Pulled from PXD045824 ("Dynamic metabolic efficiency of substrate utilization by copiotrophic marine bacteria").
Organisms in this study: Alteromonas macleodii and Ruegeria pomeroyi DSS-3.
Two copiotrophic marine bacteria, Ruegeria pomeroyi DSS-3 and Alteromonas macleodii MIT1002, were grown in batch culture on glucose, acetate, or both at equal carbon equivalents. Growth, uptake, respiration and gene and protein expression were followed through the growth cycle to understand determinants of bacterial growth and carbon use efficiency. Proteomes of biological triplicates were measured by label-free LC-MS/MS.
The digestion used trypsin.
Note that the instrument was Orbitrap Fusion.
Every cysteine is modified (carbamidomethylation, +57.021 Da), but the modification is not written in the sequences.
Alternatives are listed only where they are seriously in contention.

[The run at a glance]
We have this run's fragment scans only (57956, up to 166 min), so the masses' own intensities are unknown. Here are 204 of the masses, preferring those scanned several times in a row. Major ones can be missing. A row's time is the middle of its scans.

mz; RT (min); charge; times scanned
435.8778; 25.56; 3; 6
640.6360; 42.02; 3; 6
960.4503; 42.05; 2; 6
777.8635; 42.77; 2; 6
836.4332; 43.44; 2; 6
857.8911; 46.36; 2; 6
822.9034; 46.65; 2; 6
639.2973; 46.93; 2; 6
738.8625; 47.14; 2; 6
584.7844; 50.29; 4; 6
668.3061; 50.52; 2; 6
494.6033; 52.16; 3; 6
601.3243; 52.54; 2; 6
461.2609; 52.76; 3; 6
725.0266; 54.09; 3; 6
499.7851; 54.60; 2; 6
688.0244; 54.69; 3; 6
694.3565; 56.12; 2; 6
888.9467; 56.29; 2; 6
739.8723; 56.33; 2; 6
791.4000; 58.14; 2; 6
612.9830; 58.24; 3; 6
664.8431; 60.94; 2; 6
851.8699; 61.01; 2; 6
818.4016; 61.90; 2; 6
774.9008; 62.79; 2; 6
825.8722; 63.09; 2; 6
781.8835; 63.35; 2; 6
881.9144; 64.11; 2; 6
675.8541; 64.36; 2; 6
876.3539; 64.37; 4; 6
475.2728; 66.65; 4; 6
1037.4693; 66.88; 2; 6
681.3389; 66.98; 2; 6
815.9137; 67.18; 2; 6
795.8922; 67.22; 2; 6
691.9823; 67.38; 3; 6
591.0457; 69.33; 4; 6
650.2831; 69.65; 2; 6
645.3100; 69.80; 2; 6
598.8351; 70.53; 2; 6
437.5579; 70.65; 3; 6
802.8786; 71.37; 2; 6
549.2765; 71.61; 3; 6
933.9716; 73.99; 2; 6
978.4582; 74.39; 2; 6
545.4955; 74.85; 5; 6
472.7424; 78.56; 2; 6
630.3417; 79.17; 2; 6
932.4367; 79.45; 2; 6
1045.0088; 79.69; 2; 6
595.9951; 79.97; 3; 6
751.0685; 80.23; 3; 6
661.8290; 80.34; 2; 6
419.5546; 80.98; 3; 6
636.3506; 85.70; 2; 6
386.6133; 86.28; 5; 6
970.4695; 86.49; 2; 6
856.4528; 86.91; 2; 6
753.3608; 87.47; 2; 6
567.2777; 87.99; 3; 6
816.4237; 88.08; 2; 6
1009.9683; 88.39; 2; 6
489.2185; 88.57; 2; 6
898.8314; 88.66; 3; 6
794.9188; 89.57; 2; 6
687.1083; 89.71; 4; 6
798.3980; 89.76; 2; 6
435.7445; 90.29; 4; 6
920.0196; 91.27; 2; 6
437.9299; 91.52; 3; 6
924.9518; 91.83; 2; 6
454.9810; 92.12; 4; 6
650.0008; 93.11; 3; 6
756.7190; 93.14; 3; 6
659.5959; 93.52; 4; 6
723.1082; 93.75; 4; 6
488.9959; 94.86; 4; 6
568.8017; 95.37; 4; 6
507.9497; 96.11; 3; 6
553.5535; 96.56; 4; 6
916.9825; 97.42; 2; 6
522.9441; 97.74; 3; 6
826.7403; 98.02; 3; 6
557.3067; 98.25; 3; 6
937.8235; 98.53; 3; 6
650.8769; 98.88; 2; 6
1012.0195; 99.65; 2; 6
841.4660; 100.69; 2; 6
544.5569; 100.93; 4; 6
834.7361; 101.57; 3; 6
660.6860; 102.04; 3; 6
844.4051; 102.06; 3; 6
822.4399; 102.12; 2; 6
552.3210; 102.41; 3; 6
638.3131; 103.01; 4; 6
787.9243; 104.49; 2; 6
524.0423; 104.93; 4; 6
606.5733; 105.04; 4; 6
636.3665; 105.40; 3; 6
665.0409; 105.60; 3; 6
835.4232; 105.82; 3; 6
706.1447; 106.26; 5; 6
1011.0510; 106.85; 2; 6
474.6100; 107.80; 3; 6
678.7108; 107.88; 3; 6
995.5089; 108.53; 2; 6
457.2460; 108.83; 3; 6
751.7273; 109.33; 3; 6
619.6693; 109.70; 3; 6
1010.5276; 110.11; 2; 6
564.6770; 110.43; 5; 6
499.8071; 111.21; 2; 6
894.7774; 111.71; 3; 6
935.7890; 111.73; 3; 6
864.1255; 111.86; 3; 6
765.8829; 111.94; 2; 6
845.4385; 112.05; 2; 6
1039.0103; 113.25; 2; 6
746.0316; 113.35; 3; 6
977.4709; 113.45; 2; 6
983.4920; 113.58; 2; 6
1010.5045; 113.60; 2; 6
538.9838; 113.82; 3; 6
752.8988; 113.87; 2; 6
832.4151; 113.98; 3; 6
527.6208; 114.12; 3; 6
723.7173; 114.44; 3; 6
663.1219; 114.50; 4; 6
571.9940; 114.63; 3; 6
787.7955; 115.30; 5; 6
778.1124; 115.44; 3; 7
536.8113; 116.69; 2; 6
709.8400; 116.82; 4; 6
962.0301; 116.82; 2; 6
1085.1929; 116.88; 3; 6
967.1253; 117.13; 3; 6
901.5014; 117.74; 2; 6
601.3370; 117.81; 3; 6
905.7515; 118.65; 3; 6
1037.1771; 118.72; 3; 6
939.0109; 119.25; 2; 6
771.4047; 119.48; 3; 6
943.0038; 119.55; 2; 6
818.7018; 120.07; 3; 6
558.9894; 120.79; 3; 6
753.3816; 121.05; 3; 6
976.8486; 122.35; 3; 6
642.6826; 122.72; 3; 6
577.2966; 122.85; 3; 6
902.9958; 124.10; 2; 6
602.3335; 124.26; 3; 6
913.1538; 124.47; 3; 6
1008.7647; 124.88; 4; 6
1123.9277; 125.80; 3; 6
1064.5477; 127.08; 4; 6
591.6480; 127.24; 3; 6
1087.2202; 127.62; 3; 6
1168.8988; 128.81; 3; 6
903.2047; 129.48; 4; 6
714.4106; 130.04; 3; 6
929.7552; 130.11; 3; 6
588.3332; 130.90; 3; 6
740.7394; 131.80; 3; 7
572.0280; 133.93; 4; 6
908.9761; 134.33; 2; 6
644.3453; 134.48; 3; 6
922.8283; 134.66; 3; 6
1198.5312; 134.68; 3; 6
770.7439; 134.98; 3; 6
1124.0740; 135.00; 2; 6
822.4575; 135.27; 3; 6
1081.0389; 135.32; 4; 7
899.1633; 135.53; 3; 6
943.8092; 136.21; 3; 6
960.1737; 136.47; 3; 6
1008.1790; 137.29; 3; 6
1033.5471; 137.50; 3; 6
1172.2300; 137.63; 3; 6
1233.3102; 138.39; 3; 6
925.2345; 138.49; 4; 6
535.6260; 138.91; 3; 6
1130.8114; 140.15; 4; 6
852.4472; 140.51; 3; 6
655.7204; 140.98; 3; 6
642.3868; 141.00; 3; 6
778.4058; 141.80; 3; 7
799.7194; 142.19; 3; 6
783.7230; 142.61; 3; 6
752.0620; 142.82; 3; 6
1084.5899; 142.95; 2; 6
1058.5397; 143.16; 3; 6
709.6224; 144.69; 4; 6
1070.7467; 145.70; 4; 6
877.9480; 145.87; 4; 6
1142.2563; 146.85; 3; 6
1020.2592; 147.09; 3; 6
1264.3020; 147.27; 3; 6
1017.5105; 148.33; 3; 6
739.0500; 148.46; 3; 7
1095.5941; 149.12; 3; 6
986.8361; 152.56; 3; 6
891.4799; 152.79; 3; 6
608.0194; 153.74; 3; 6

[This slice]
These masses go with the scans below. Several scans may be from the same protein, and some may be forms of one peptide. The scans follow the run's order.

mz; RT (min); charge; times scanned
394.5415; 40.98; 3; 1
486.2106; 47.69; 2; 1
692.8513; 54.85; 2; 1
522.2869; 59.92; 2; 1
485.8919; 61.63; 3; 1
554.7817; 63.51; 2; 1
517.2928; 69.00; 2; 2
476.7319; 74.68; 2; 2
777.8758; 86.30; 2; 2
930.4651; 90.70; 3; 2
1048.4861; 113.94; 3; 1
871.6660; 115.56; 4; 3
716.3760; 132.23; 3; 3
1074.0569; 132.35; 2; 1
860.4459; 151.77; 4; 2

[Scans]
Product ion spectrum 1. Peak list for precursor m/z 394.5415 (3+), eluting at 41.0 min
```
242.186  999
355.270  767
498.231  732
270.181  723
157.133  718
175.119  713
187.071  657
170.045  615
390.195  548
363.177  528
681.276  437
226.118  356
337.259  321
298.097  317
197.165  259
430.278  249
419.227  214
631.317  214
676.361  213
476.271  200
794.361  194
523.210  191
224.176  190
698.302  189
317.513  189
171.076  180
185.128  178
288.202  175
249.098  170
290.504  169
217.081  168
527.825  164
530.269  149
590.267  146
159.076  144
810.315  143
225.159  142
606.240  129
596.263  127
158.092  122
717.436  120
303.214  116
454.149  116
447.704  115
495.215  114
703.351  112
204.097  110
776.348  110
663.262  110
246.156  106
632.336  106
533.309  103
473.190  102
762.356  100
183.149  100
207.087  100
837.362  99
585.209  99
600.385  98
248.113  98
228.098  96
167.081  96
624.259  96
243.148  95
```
Match: LKLPQHCTGQ
Probability: 0.60
Other possibilities: something unlisted 0.40
From: Uncharacterized protein (SPO3565, Q5LMJ8), if the peptide is right
Interpreted peaks:
- 204.10: y2
- 242.19: b2
- 355.27: b3
- 717.44: b6
- 187.07: y2-NH3
- 585.21: y5-NH3
- 810.32: y7-NH3
- 224.18: b2-H2O
- 225.16: b2-NH3
- 337.26: b3-H2O
- 363.18: int PQH
- 523.21: int PQHC
- 624.26: int PQHCT
- 681.28: int PQHCTG

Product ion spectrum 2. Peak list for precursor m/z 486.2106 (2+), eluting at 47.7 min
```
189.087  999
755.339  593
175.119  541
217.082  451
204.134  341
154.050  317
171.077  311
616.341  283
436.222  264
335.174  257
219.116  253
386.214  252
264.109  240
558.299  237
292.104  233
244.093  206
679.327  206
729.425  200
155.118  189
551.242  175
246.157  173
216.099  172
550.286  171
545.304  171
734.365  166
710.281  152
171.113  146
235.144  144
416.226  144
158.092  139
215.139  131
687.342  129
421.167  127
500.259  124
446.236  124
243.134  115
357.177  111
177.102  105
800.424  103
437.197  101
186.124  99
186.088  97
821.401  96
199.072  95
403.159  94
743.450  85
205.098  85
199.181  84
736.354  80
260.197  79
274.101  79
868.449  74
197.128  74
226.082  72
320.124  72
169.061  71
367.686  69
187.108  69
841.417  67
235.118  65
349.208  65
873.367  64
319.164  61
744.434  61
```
Match: SEGFDTMGK
Probability: 0.99
Other possibilities: -
From: Trk system potassium uptake protein (trkH-1, Q5LTR0)
Interpreted peaks:
- 204.13: y2
- 335.17: y3
- 436.22: y4
- 551.24: y5
- 755.34: y7
- 217.08: b2
- 274.10: b3
- 421.17: b4
- 186.12: y2-H2O
- 187.11: y2-NH3
- 199.07: b2-H2O
- 403.16: b4-H2O
- 189.09: a2
- 320.12: int GFD

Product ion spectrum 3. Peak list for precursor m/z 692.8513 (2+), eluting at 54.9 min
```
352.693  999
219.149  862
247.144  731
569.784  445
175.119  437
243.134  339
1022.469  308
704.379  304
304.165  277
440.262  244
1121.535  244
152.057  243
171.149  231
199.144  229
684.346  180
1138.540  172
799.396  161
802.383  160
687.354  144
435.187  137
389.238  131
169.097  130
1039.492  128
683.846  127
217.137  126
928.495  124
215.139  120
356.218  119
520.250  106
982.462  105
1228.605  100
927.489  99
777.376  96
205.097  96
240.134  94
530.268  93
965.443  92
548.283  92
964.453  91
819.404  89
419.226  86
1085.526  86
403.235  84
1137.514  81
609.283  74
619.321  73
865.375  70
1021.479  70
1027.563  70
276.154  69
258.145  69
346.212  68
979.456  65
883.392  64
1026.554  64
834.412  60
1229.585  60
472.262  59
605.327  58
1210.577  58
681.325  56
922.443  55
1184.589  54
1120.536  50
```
Match: FVVGYDGSAASRR
Probability: 0.99
Other possibilities: -
From: Universal stress protein family protein (SPO2371, Q5LQW2)
Interpreted peaks:
- 175.12: y1
- 704.38: y7
- 352.69: y7++
- 819.40: y8
- 982.46: y9
- 1039.49: y10
- 520.25: y10++
- 569.78: y11++
- 619.32: y12++
- 247.14: b2
- 346.21: b3
- 403.24: b4
- 681.33: b6
- 1210.58: b12
- 472.26: y4-NH3
- 687.35: y7-NH3
- 802.38: y8-NH3
- 964.45: y9-H2O
- 965.44: y9-NH3
- 1021.48: y10-H2O
- 1022.47: y10-NH3
- 1120.54: y11-H2O
- 1121.54: y11-NH3
- 548.28: b5-H2O
- 219.15: a2
- 683.85: prec-H2O++
- 684.35: prec-NH3++
- 171.15: int VV-CO
- 199.14: int VV
- 419.23: int VVGY
- 435.19: int VGYD
Likely co-fragmented peptide: LEIVKTEEPPAR (2+, m/z 691.39): b2 243.13, b3 356.22, y4 440.26, y7 799.40, y8 927.49, y9 1026.55

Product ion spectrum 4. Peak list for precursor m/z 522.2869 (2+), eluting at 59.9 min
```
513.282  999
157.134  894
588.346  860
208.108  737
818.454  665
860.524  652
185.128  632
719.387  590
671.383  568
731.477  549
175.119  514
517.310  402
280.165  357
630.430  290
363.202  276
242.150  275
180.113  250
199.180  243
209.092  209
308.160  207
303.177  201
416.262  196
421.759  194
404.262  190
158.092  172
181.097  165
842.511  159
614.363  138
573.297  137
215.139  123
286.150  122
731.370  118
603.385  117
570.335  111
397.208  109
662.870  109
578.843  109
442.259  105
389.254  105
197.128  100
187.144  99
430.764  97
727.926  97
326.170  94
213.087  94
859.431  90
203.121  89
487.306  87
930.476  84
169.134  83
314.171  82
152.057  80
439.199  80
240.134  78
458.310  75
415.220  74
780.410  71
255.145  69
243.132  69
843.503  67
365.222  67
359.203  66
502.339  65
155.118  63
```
Match: QPVMATLGAR
Probability: 0.99
Other possibilities: -
From: Medium/long-chain acyl-CoA thioesterase YigI (SPO3603, Q5LMG0)
Interpreted peaks:
- 175.12: y1
- 303.18: y3
- 416.26: y4
- 517.31: y5
- 588.35: y6
- 719.39: y7
- 818.45: y8
- 158.09: y1-NH3
- 286.15: y3-NH3
- 570.34: y6-H2O
- 208.11: b2-H2O
- 209.09: b2-NH3
- 308.16: b3-NH3
- 439.20: b4-NH3
- 780.41: b8-H2O
- 513.28: prec-H2O++
- 169.13: int PV-CO
- 187.14: int TL-CO
- 197.13: int PV
- 215.14: int TL
- 242.15: int LGA

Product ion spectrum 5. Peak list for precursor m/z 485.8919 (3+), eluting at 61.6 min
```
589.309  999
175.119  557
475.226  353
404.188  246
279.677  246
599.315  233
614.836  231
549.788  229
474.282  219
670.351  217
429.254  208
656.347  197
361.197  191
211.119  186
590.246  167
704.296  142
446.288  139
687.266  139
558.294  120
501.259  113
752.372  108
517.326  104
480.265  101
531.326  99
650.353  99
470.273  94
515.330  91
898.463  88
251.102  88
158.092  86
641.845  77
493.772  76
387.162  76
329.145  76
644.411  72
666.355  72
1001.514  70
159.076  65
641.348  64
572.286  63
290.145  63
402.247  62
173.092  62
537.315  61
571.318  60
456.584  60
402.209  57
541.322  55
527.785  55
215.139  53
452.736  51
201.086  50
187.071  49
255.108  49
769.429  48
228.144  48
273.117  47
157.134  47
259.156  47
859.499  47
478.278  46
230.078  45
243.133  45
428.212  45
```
Match: none found

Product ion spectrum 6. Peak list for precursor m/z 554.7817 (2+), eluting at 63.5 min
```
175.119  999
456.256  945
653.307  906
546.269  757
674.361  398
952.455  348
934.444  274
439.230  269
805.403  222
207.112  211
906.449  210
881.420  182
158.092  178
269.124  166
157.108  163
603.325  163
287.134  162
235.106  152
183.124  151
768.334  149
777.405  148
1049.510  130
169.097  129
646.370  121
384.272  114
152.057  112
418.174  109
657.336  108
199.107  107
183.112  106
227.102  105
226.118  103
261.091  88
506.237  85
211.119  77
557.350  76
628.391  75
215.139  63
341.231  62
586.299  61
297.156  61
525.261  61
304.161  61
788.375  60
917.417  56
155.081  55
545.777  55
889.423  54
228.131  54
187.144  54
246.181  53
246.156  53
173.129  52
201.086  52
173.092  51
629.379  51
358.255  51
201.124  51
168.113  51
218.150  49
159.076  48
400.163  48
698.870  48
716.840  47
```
Match: RALDFAMER
Probability: 0.99
Other possibilities: -
From: Universal stress protein family protein (SPO2371, Q5LQW2)
Interpreted peaks:
- 175.12: y1
- 304.16: y2
- 506.24: y4
- 653.31: y5
- 768.33: y6
- 881.42: y7
- 952.46: y8
- 341.23: b3
- 456.26: b4
- 603.33: b5
- 674.36: b6
- 805.40: b7
- 934.44: b8
- 157.11: y1-H2O
- 158.09: y1-NH3
- 287.13: y2-NH3
- 418.17: y3-NH3
- 211.12: b2-NH3
- 439.23: b4-NH3
- 586.30: b5-NH3
- 657.34: b6-NH3
- 788.38: b7-NH3
- 917.42: b8-NH3
- 646.37: a6
- 777.41: a7
- 906.45: a8
- 545.78: prec-H2O++
- 546.27: prec-NH3++
- 261.09: int ME

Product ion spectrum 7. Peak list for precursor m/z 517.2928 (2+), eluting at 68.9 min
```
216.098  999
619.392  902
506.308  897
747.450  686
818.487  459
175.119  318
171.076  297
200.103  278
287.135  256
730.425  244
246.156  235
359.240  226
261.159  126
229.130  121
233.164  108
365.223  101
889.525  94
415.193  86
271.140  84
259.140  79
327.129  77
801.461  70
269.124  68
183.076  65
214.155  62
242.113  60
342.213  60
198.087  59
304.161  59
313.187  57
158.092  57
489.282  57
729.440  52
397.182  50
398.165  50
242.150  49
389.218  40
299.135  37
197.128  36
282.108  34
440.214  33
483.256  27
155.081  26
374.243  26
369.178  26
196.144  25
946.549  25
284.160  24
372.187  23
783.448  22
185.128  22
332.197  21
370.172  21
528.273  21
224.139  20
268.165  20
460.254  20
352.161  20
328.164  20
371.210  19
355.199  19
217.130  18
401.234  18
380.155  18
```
Match: SGAAQIFIAR
Probability: 0.99
Other possibilities: -
From: Universal stress protein family protein (SPO2371, Q5LQW2)
Interpreted peaks:
- 175.12: y1
- 246.16: y2
- 359.24: y3
- 506.31: y4
- 619.39: y5
- 747.45: y6
- 818.49: y7
- 889.53: y8
- 946.55: y9
- 216.10: b3
- 287.14: b4
- 415.19: b5
- 528.27: b6
- 158.09: y1-NH3
- 229.13: y2-NH3
- 342.21: y3-NH3
- 489.28: y4-NH3
- 730.43: y6-NH3
- 801.46: y7-NH3
- 401.23: y7-NH3++
- 198.09: b3-H2O
- 269.12: b4-H2O
- 397.18: b5-H2O
- 398.17: b5-NH3
- 259.14: a4
- 185.13: int IA
- 200.10: int AQ
- 214.16: int QI-CO
- 233.16: int IF-CO
- 242.15: int QI
- 261.16: int IF
- 271.14: int AAQ
- 313.19: int AQI
- 332.20: int FIA
- 374.24: int IFI
- 389.22: int QIF
- 460.25: int AQIF

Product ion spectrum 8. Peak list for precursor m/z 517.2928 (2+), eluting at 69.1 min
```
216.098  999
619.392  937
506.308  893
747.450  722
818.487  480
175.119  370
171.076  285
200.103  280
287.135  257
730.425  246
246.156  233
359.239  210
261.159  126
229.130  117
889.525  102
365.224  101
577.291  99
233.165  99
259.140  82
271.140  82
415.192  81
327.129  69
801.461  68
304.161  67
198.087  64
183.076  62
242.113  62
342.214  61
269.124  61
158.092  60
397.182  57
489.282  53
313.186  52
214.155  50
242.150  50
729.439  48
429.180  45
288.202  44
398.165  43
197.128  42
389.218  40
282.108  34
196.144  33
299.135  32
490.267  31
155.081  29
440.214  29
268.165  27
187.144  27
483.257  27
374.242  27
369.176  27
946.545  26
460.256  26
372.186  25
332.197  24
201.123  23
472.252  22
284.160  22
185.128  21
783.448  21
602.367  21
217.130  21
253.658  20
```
The same precursor as scan 7 and at about the same time. Recurring here: that scan's y2, y3, y4, y5, y6, y7, y8 and y9.
Match: SGAAQIFIAR
Probability: 0.99
Other possibilities: -
From: Universal stress protein family protein (SPO2371, Q5LQW2)
Interpreted peaks:
- 175.12: y1
- 246.16: y2
- 359.24: y3
- 506.31: y4
- 619.39: y5
- 747.45: y6
- 818.49: y7
- 889.53: y8
- 946.55: y9
- 216.10: b3
- 287.14: b4
- 415.19: b5
- 158.09: y1-NH3
- 229.13: y2-NH3
- 342.21: y3-NH3
- 489.28: y4-NH3
- 602.37: y5-NH3
- 730.43: y6-NH3
- 801.46: y7-NH3
- 198.09: b3-H2O
- 269.12: b4-H2O
- 397.18: b5-H2O
- 398.17: b5-NH3
- 259.14: a4
- 185.13: int IA
- 200.10: int AQ
- 214.16: int QI-CO
- 233.17: int IF-CO
- 242.15: int QI
- 261.16: int IF
- 271.14: int AAQ
- 313.19: int AQI
- 332.20: int FIA
- 374.24: int IFI
- 389.22: int QIF
- 460.26: int AQIF

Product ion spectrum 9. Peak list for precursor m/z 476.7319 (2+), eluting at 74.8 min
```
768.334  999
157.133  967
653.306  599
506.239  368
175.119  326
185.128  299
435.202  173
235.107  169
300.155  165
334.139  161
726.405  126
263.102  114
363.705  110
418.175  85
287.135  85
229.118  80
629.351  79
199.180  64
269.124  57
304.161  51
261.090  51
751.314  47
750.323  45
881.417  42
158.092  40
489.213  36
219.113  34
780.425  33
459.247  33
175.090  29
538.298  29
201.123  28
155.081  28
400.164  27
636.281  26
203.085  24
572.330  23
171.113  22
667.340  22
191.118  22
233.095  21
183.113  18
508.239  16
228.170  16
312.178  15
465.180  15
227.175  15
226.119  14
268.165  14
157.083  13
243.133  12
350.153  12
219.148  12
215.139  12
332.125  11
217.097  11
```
Relative to scan 6, the neutral mass is about 156.10 Da lighter. Recurring here: that scan's y1, y2, y4, y5, y6 and y7. Moved by the same mass: that scan's b3 to 185.13 (b2 here), b4 to 300.16 (b3 here).
Match: ALDFAMER
Probability: 0.99
Other possibilities: -
From: Universal stress protein family protein (SPO2371, Q5LQW2)
Interpreted peaks:
- 175.12: y1
- 304.16: y2
- 435.20: y3
- 506.24: y4
- 653.31: y5
- 768.33: y6
- 881.42: y7
- 185.13: b2
- 300.16: b3
- 158.09: y1-NH3
- 287.14: y2-NH3
- 418.18: y3-NH3
- 489.21: y4-NH3
- 636.28: y5-NH3
- 750.32: y6-H2O
- 751.31: y6-NH3
- 157.13: a2
- 175.09: int AM-CO
- 191.12: int FA-CO
- 201.12: int LD-CO
- 203.09: int AM
- 219.11: int FA
- 229.12: int LD
- 233.10: int ME-CO
- 235.11: int DF-CO
- 261.09: int ME
- 263.10: int DF
- 332.13: int AME
- 334.14: int DFA
- 350.15: int FAM
- 465.18: int DFAM

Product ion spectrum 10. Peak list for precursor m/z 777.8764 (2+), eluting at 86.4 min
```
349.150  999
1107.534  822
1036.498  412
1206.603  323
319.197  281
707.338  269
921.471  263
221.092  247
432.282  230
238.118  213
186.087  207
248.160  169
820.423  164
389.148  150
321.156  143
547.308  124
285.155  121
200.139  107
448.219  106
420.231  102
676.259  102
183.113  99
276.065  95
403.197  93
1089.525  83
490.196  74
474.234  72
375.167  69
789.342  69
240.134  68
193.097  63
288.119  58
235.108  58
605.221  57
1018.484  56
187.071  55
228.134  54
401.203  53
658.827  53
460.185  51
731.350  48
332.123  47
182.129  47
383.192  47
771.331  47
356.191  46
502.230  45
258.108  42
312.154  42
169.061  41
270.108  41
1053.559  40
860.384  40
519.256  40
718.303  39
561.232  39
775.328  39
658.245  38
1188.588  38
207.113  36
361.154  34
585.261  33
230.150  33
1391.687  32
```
Match: YGQVADTLCDIATK
Probability: 0.99
Other possibilities: -
From: Universal stress protein family protein (SPO2371, Q5LQW2)
Interpreted peaks:
- 248.16: y2
- 319.20: y3
- 432.28: y4
- 547.31: y5
- 707.34: y6
- 820.42: y7
- 921.47: y8
- 1036.50: y9
- 1107.53: y10
- 1206.60: y11
- 1391.69: y13
- 221.09: b2
- 349.15: b3
- 448.22: b4
- 519.26: b5
- 230.15: y2-H2O
- 1018.48: y9-H2O
- 1089.53: y10-H2O
- 1188.59: y11-H2O
- 658.83: y12-H2O++
- 332.12: b3-NH3
- 502.23: b5-NH3
- 718.30: b7-NH3
- 193.10: a2
- 321.16: a3
- 186.09: int GQ
- 187.07: int AD
- 200.14: int QV-CO
- 228.13: int QV
- 270.11: int ADT-H2O
- 276.07: int CD
- 285.16: int GQV
- 288.12: int ADT
- 356.19: int GQVA
- 375.17: int TLC
- 389.15: int LCD
- 401.20: int ADTL
- 460.19: int CDIA
- 490.20: int DTLC

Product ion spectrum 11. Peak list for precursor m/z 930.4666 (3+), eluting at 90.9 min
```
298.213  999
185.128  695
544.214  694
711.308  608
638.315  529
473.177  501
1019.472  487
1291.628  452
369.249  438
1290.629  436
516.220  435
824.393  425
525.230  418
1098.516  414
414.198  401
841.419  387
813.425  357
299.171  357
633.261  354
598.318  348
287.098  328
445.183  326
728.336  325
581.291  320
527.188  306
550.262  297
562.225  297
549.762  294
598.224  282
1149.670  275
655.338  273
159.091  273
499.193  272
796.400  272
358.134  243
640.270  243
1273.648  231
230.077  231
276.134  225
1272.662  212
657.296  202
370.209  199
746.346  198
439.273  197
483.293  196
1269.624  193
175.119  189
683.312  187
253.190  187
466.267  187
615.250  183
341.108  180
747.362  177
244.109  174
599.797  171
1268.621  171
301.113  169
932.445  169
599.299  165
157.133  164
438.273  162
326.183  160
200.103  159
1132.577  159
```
Match: unknown
A peptide near this m/z would explain some peaks: AASRPVNDSAEVAQVGTISANGESEIGR (3+, m/z 929.13): y1 175.12, y7 747.36, y9 932.45, y10 1019.47, b11 1098.52, b13 1268.62, y13 1290.63

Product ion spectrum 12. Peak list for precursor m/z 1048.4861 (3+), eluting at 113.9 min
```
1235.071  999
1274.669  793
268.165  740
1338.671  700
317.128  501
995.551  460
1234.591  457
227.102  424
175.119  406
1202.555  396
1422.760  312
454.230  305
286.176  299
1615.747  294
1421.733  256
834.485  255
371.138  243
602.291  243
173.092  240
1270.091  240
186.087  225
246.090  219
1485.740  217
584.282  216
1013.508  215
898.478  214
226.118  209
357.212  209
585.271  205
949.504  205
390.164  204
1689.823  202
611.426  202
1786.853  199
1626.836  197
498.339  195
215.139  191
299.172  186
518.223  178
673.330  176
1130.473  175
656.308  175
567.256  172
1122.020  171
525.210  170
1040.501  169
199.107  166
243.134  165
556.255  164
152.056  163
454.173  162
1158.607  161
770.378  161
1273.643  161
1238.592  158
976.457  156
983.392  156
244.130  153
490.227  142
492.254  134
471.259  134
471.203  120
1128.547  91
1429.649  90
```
Match: not identified

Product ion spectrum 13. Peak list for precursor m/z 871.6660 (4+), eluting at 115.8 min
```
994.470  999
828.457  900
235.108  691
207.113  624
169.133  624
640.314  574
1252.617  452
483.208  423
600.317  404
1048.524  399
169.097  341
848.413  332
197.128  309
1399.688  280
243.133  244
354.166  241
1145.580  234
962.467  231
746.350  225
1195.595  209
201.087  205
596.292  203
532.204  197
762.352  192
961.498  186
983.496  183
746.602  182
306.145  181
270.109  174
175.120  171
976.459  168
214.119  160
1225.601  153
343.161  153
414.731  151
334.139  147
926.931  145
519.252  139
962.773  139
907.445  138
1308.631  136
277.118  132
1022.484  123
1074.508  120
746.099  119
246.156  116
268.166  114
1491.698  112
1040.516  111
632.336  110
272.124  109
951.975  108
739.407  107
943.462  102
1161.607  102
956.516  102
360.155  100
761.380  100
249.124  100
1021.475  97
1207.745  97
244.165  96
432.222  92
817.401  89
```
Match: no peptide assigned

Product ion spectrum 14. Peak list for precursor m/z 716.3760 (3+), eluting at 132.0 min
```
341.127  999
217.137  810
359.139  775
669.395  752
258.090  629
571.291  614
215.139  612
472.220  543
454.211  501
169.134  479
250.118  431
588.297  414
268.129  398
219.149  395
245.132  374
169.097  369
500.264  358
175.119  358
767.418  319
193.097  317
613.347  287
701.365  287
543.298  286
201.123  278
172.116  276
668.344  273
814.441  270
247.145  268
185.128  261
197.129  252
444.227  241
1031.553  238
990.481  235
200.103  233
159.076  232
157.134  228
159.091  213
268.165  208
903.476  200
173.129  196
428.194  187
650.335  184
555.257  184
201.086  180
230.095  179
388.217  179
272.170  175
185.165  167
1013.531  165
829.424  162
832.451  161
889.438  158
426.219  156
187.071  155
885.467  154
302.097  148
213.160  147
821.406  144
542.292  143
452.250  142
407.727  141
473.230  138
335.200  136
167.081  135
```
Match: VFGSVAGTLAQYAPVPCTIVP
Probability: 0.90
Other possibilities: -
From: Universal stress protein family protein (SPO2371, Q5LQW2)
Interpreted peaks:
- 215.14: y2
- 247.15: b2
- 832.45: b9
- 1031.55: b11
- 197.13: y2-H2O
- 571.29: y5-H2O
- 668.34: y6-H2O
- 767.42: y7-H2O
- 543.30: b6-H2O
- 701.37: b8-H2O
- 814.44: b9-H2O
- 1013.53: b11-H2O
- 219.15: a2
- 268.17: int APV
- 341.13: int PCT-H2O
- 359.14: int PCT
- 454.21: int PVPC
- 472.22: int PCTI
- 555.26: int PVPCT

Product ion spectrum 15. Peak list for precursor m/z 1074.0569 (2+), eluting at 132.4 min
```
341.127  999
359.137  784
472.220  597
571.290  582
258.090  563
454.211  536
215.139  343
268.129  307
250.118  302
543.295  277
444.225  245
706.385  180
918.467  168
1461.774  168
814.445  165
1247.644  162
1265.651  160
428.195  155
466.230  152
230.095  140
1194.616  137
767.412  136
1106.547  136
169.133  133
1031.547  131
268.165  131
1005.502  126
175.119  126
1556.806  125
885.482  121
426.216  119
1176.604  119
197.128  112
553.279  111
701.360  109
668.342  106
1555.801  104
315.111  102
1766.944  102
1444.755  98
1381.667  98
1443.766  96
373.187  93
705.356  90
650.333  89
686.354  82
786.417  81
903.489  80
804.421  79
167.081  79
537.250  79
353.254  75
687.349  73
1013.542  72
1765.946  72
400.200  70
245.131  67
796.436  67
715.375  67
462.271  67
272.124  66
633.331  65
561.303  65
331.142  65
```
Match: VFGSVAGTLAQYAPVPCTIVP
Probability: 0.90
Other possibilities: -
From: Universal stress protein family protein (SPO2371, Q5LQW2)
Interpreted peaks:
- 215.14: y2
- 686.35: y6
- 561.30: b6
- 903.49: b10
- 1031.55: b11
- 1194.62: b12
- 1265.65: b13
- 1461.77: b15
- 197.13: y2-H2O
- 571.29: y5-H2O
- 668.34: y6-H2O
- 767.41: y7-H2O
- 373.19: b4-H2O
- 543.30: b6-H2O
- 701.36: b8-H2O
- 814.45: b9-H2O
- 885.48: b10-H2O
- 1013.54: b11-H2O
- 1176.60: b12-H2O
- 1247.64: b13-H2O
- 1443.77: b15-H2O
- 1444.76: b15-NH3
- 268.17: int APV
- 341.13: int PCT-H2O
- 359.14: int PCT
- 454.21: int PVPC
- 472.22: int PCTI
Likely co-fragmented peptide: AAELYFGQPDPAPGPVDIFQTSPDGFVIDR (3+, m/z 1073.86): y1 175.12, b3 272.12, y6 706.39, y8 918.47, y9 1005.50, y10 1106.55, y12 1381.67

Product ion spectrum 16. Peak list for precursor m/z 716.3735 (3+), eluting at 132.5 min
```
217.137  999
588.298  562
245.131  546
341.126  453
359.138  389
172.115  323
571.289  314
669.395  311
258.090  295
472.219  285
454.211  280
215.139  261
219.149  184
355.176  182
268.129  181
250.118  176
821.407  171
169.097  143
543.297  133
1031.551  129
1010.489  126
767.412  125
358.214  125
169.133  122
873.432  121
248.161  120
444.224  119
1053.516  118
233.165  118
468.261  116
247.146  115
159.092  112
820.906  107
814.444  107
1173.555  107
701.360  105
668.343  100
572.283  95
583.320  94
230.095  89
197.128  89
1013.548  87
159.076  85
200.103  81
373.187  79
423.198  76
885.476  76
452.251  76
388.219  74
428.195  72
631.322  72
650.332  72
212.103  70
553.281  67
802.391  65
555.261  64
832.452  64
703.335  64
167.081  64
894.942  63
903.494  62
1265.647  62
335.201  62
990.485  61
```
Same neutral mass as scan 15, in a different charge state and at about the same time. The peaks in common include scan 15's b10, b11, b13 and y2.
Match: VFGSVAGTLAQYAPVPCTIVP
Probability: 0.90
Other possibilities: -
From: Universal stress protein family protein (SPO2371, Q5LQW2)
Interpreted peaks:
- 215.14: y2
- 247.15: b2
- 832.45: b9
- 903.49: b10
- 1031.55: b11
- 1265.65: b13
- 197.13: y2-H2O
- 571.29: y5-H2O
- 668.34: y6-H2O
- 767.41: y7-H2O
- 373.19: b4-H2O
- 543.30: b6-H2O
- 701.36: b8-H2O
- 814.44: b9-H2O
- 885.48: b10-H2O
- 1013.55: b11-H2O
- 219.15: a2

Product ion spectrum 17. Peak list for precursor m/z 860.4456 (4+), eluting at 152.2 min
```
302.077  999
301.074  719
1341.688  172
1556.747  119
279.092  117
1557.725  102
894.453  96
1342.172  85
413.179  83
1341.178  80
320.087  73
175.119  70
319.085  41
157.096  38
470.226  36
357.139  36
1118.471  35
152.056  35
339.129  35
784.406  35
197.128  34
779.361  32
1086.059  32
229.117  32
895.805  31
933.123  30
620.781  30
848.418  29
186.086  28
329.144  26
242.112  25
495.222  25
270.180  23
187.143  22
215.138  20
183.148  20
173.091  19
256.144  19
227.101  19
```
Match: no reliable match

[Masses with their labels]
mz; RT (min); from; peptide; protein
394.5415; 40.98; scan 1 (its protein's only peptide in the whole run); LKLPQHCTGQ (uncertain); Uncharacterized protein (Q5LMJ8), if the peptide is right (rests on one peptide)
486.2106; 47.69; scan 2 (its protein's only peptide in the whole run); SEGFDTMGK; trkH-1 (rests on one peptide)
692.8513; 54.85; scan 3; FVVGYDGSAASRR; Universal stress protein family protein (Q5LQW2)
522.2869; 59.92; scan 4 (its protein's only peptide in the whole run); QPVMATLGAR; Medium/long-chain acyl-CoA thioesterase YigI (Q5LMG0) (rests on one peptide)
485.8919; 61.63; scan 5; unknown; -
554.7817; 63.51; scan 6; RALDFAMER; Universal stress protein family protein (Q5LQW2)
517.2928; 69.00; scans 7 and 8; SGAAQIFIAR; Universal stress protein family protein (Q5LQW2)
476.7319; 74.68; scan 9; ALDFAMER; Universal stress protein family protein (Q5LQW2)
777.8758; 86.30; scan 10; YGQVADTLCDIATK; Universal stress protein family protein (Q5LQW2)
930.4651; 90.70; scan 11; unknown; -
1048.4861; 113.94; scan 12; unknown; -
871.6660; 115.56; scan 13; unknown; -
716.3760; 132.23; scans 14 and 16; VFGSVAGTLAQYAPVPCTIVP; Universal stress protein family protein (Q5LQW2)
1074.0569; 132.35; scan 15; VFGSVAGTLAQYAPVPCTIVP; Universal stress protein family protein (Q5LQW2)
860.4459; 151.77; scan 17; unknown; -

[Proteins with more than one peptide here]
- Scans 3, 6, 7, 8, 9, 10, 14, 15 and 16: 6 peptides of Universal stress protein family protein (SPO2371, Q5LQW2). These scans cover residues 5-25, 91-114 and 124-144 of its 144 residues.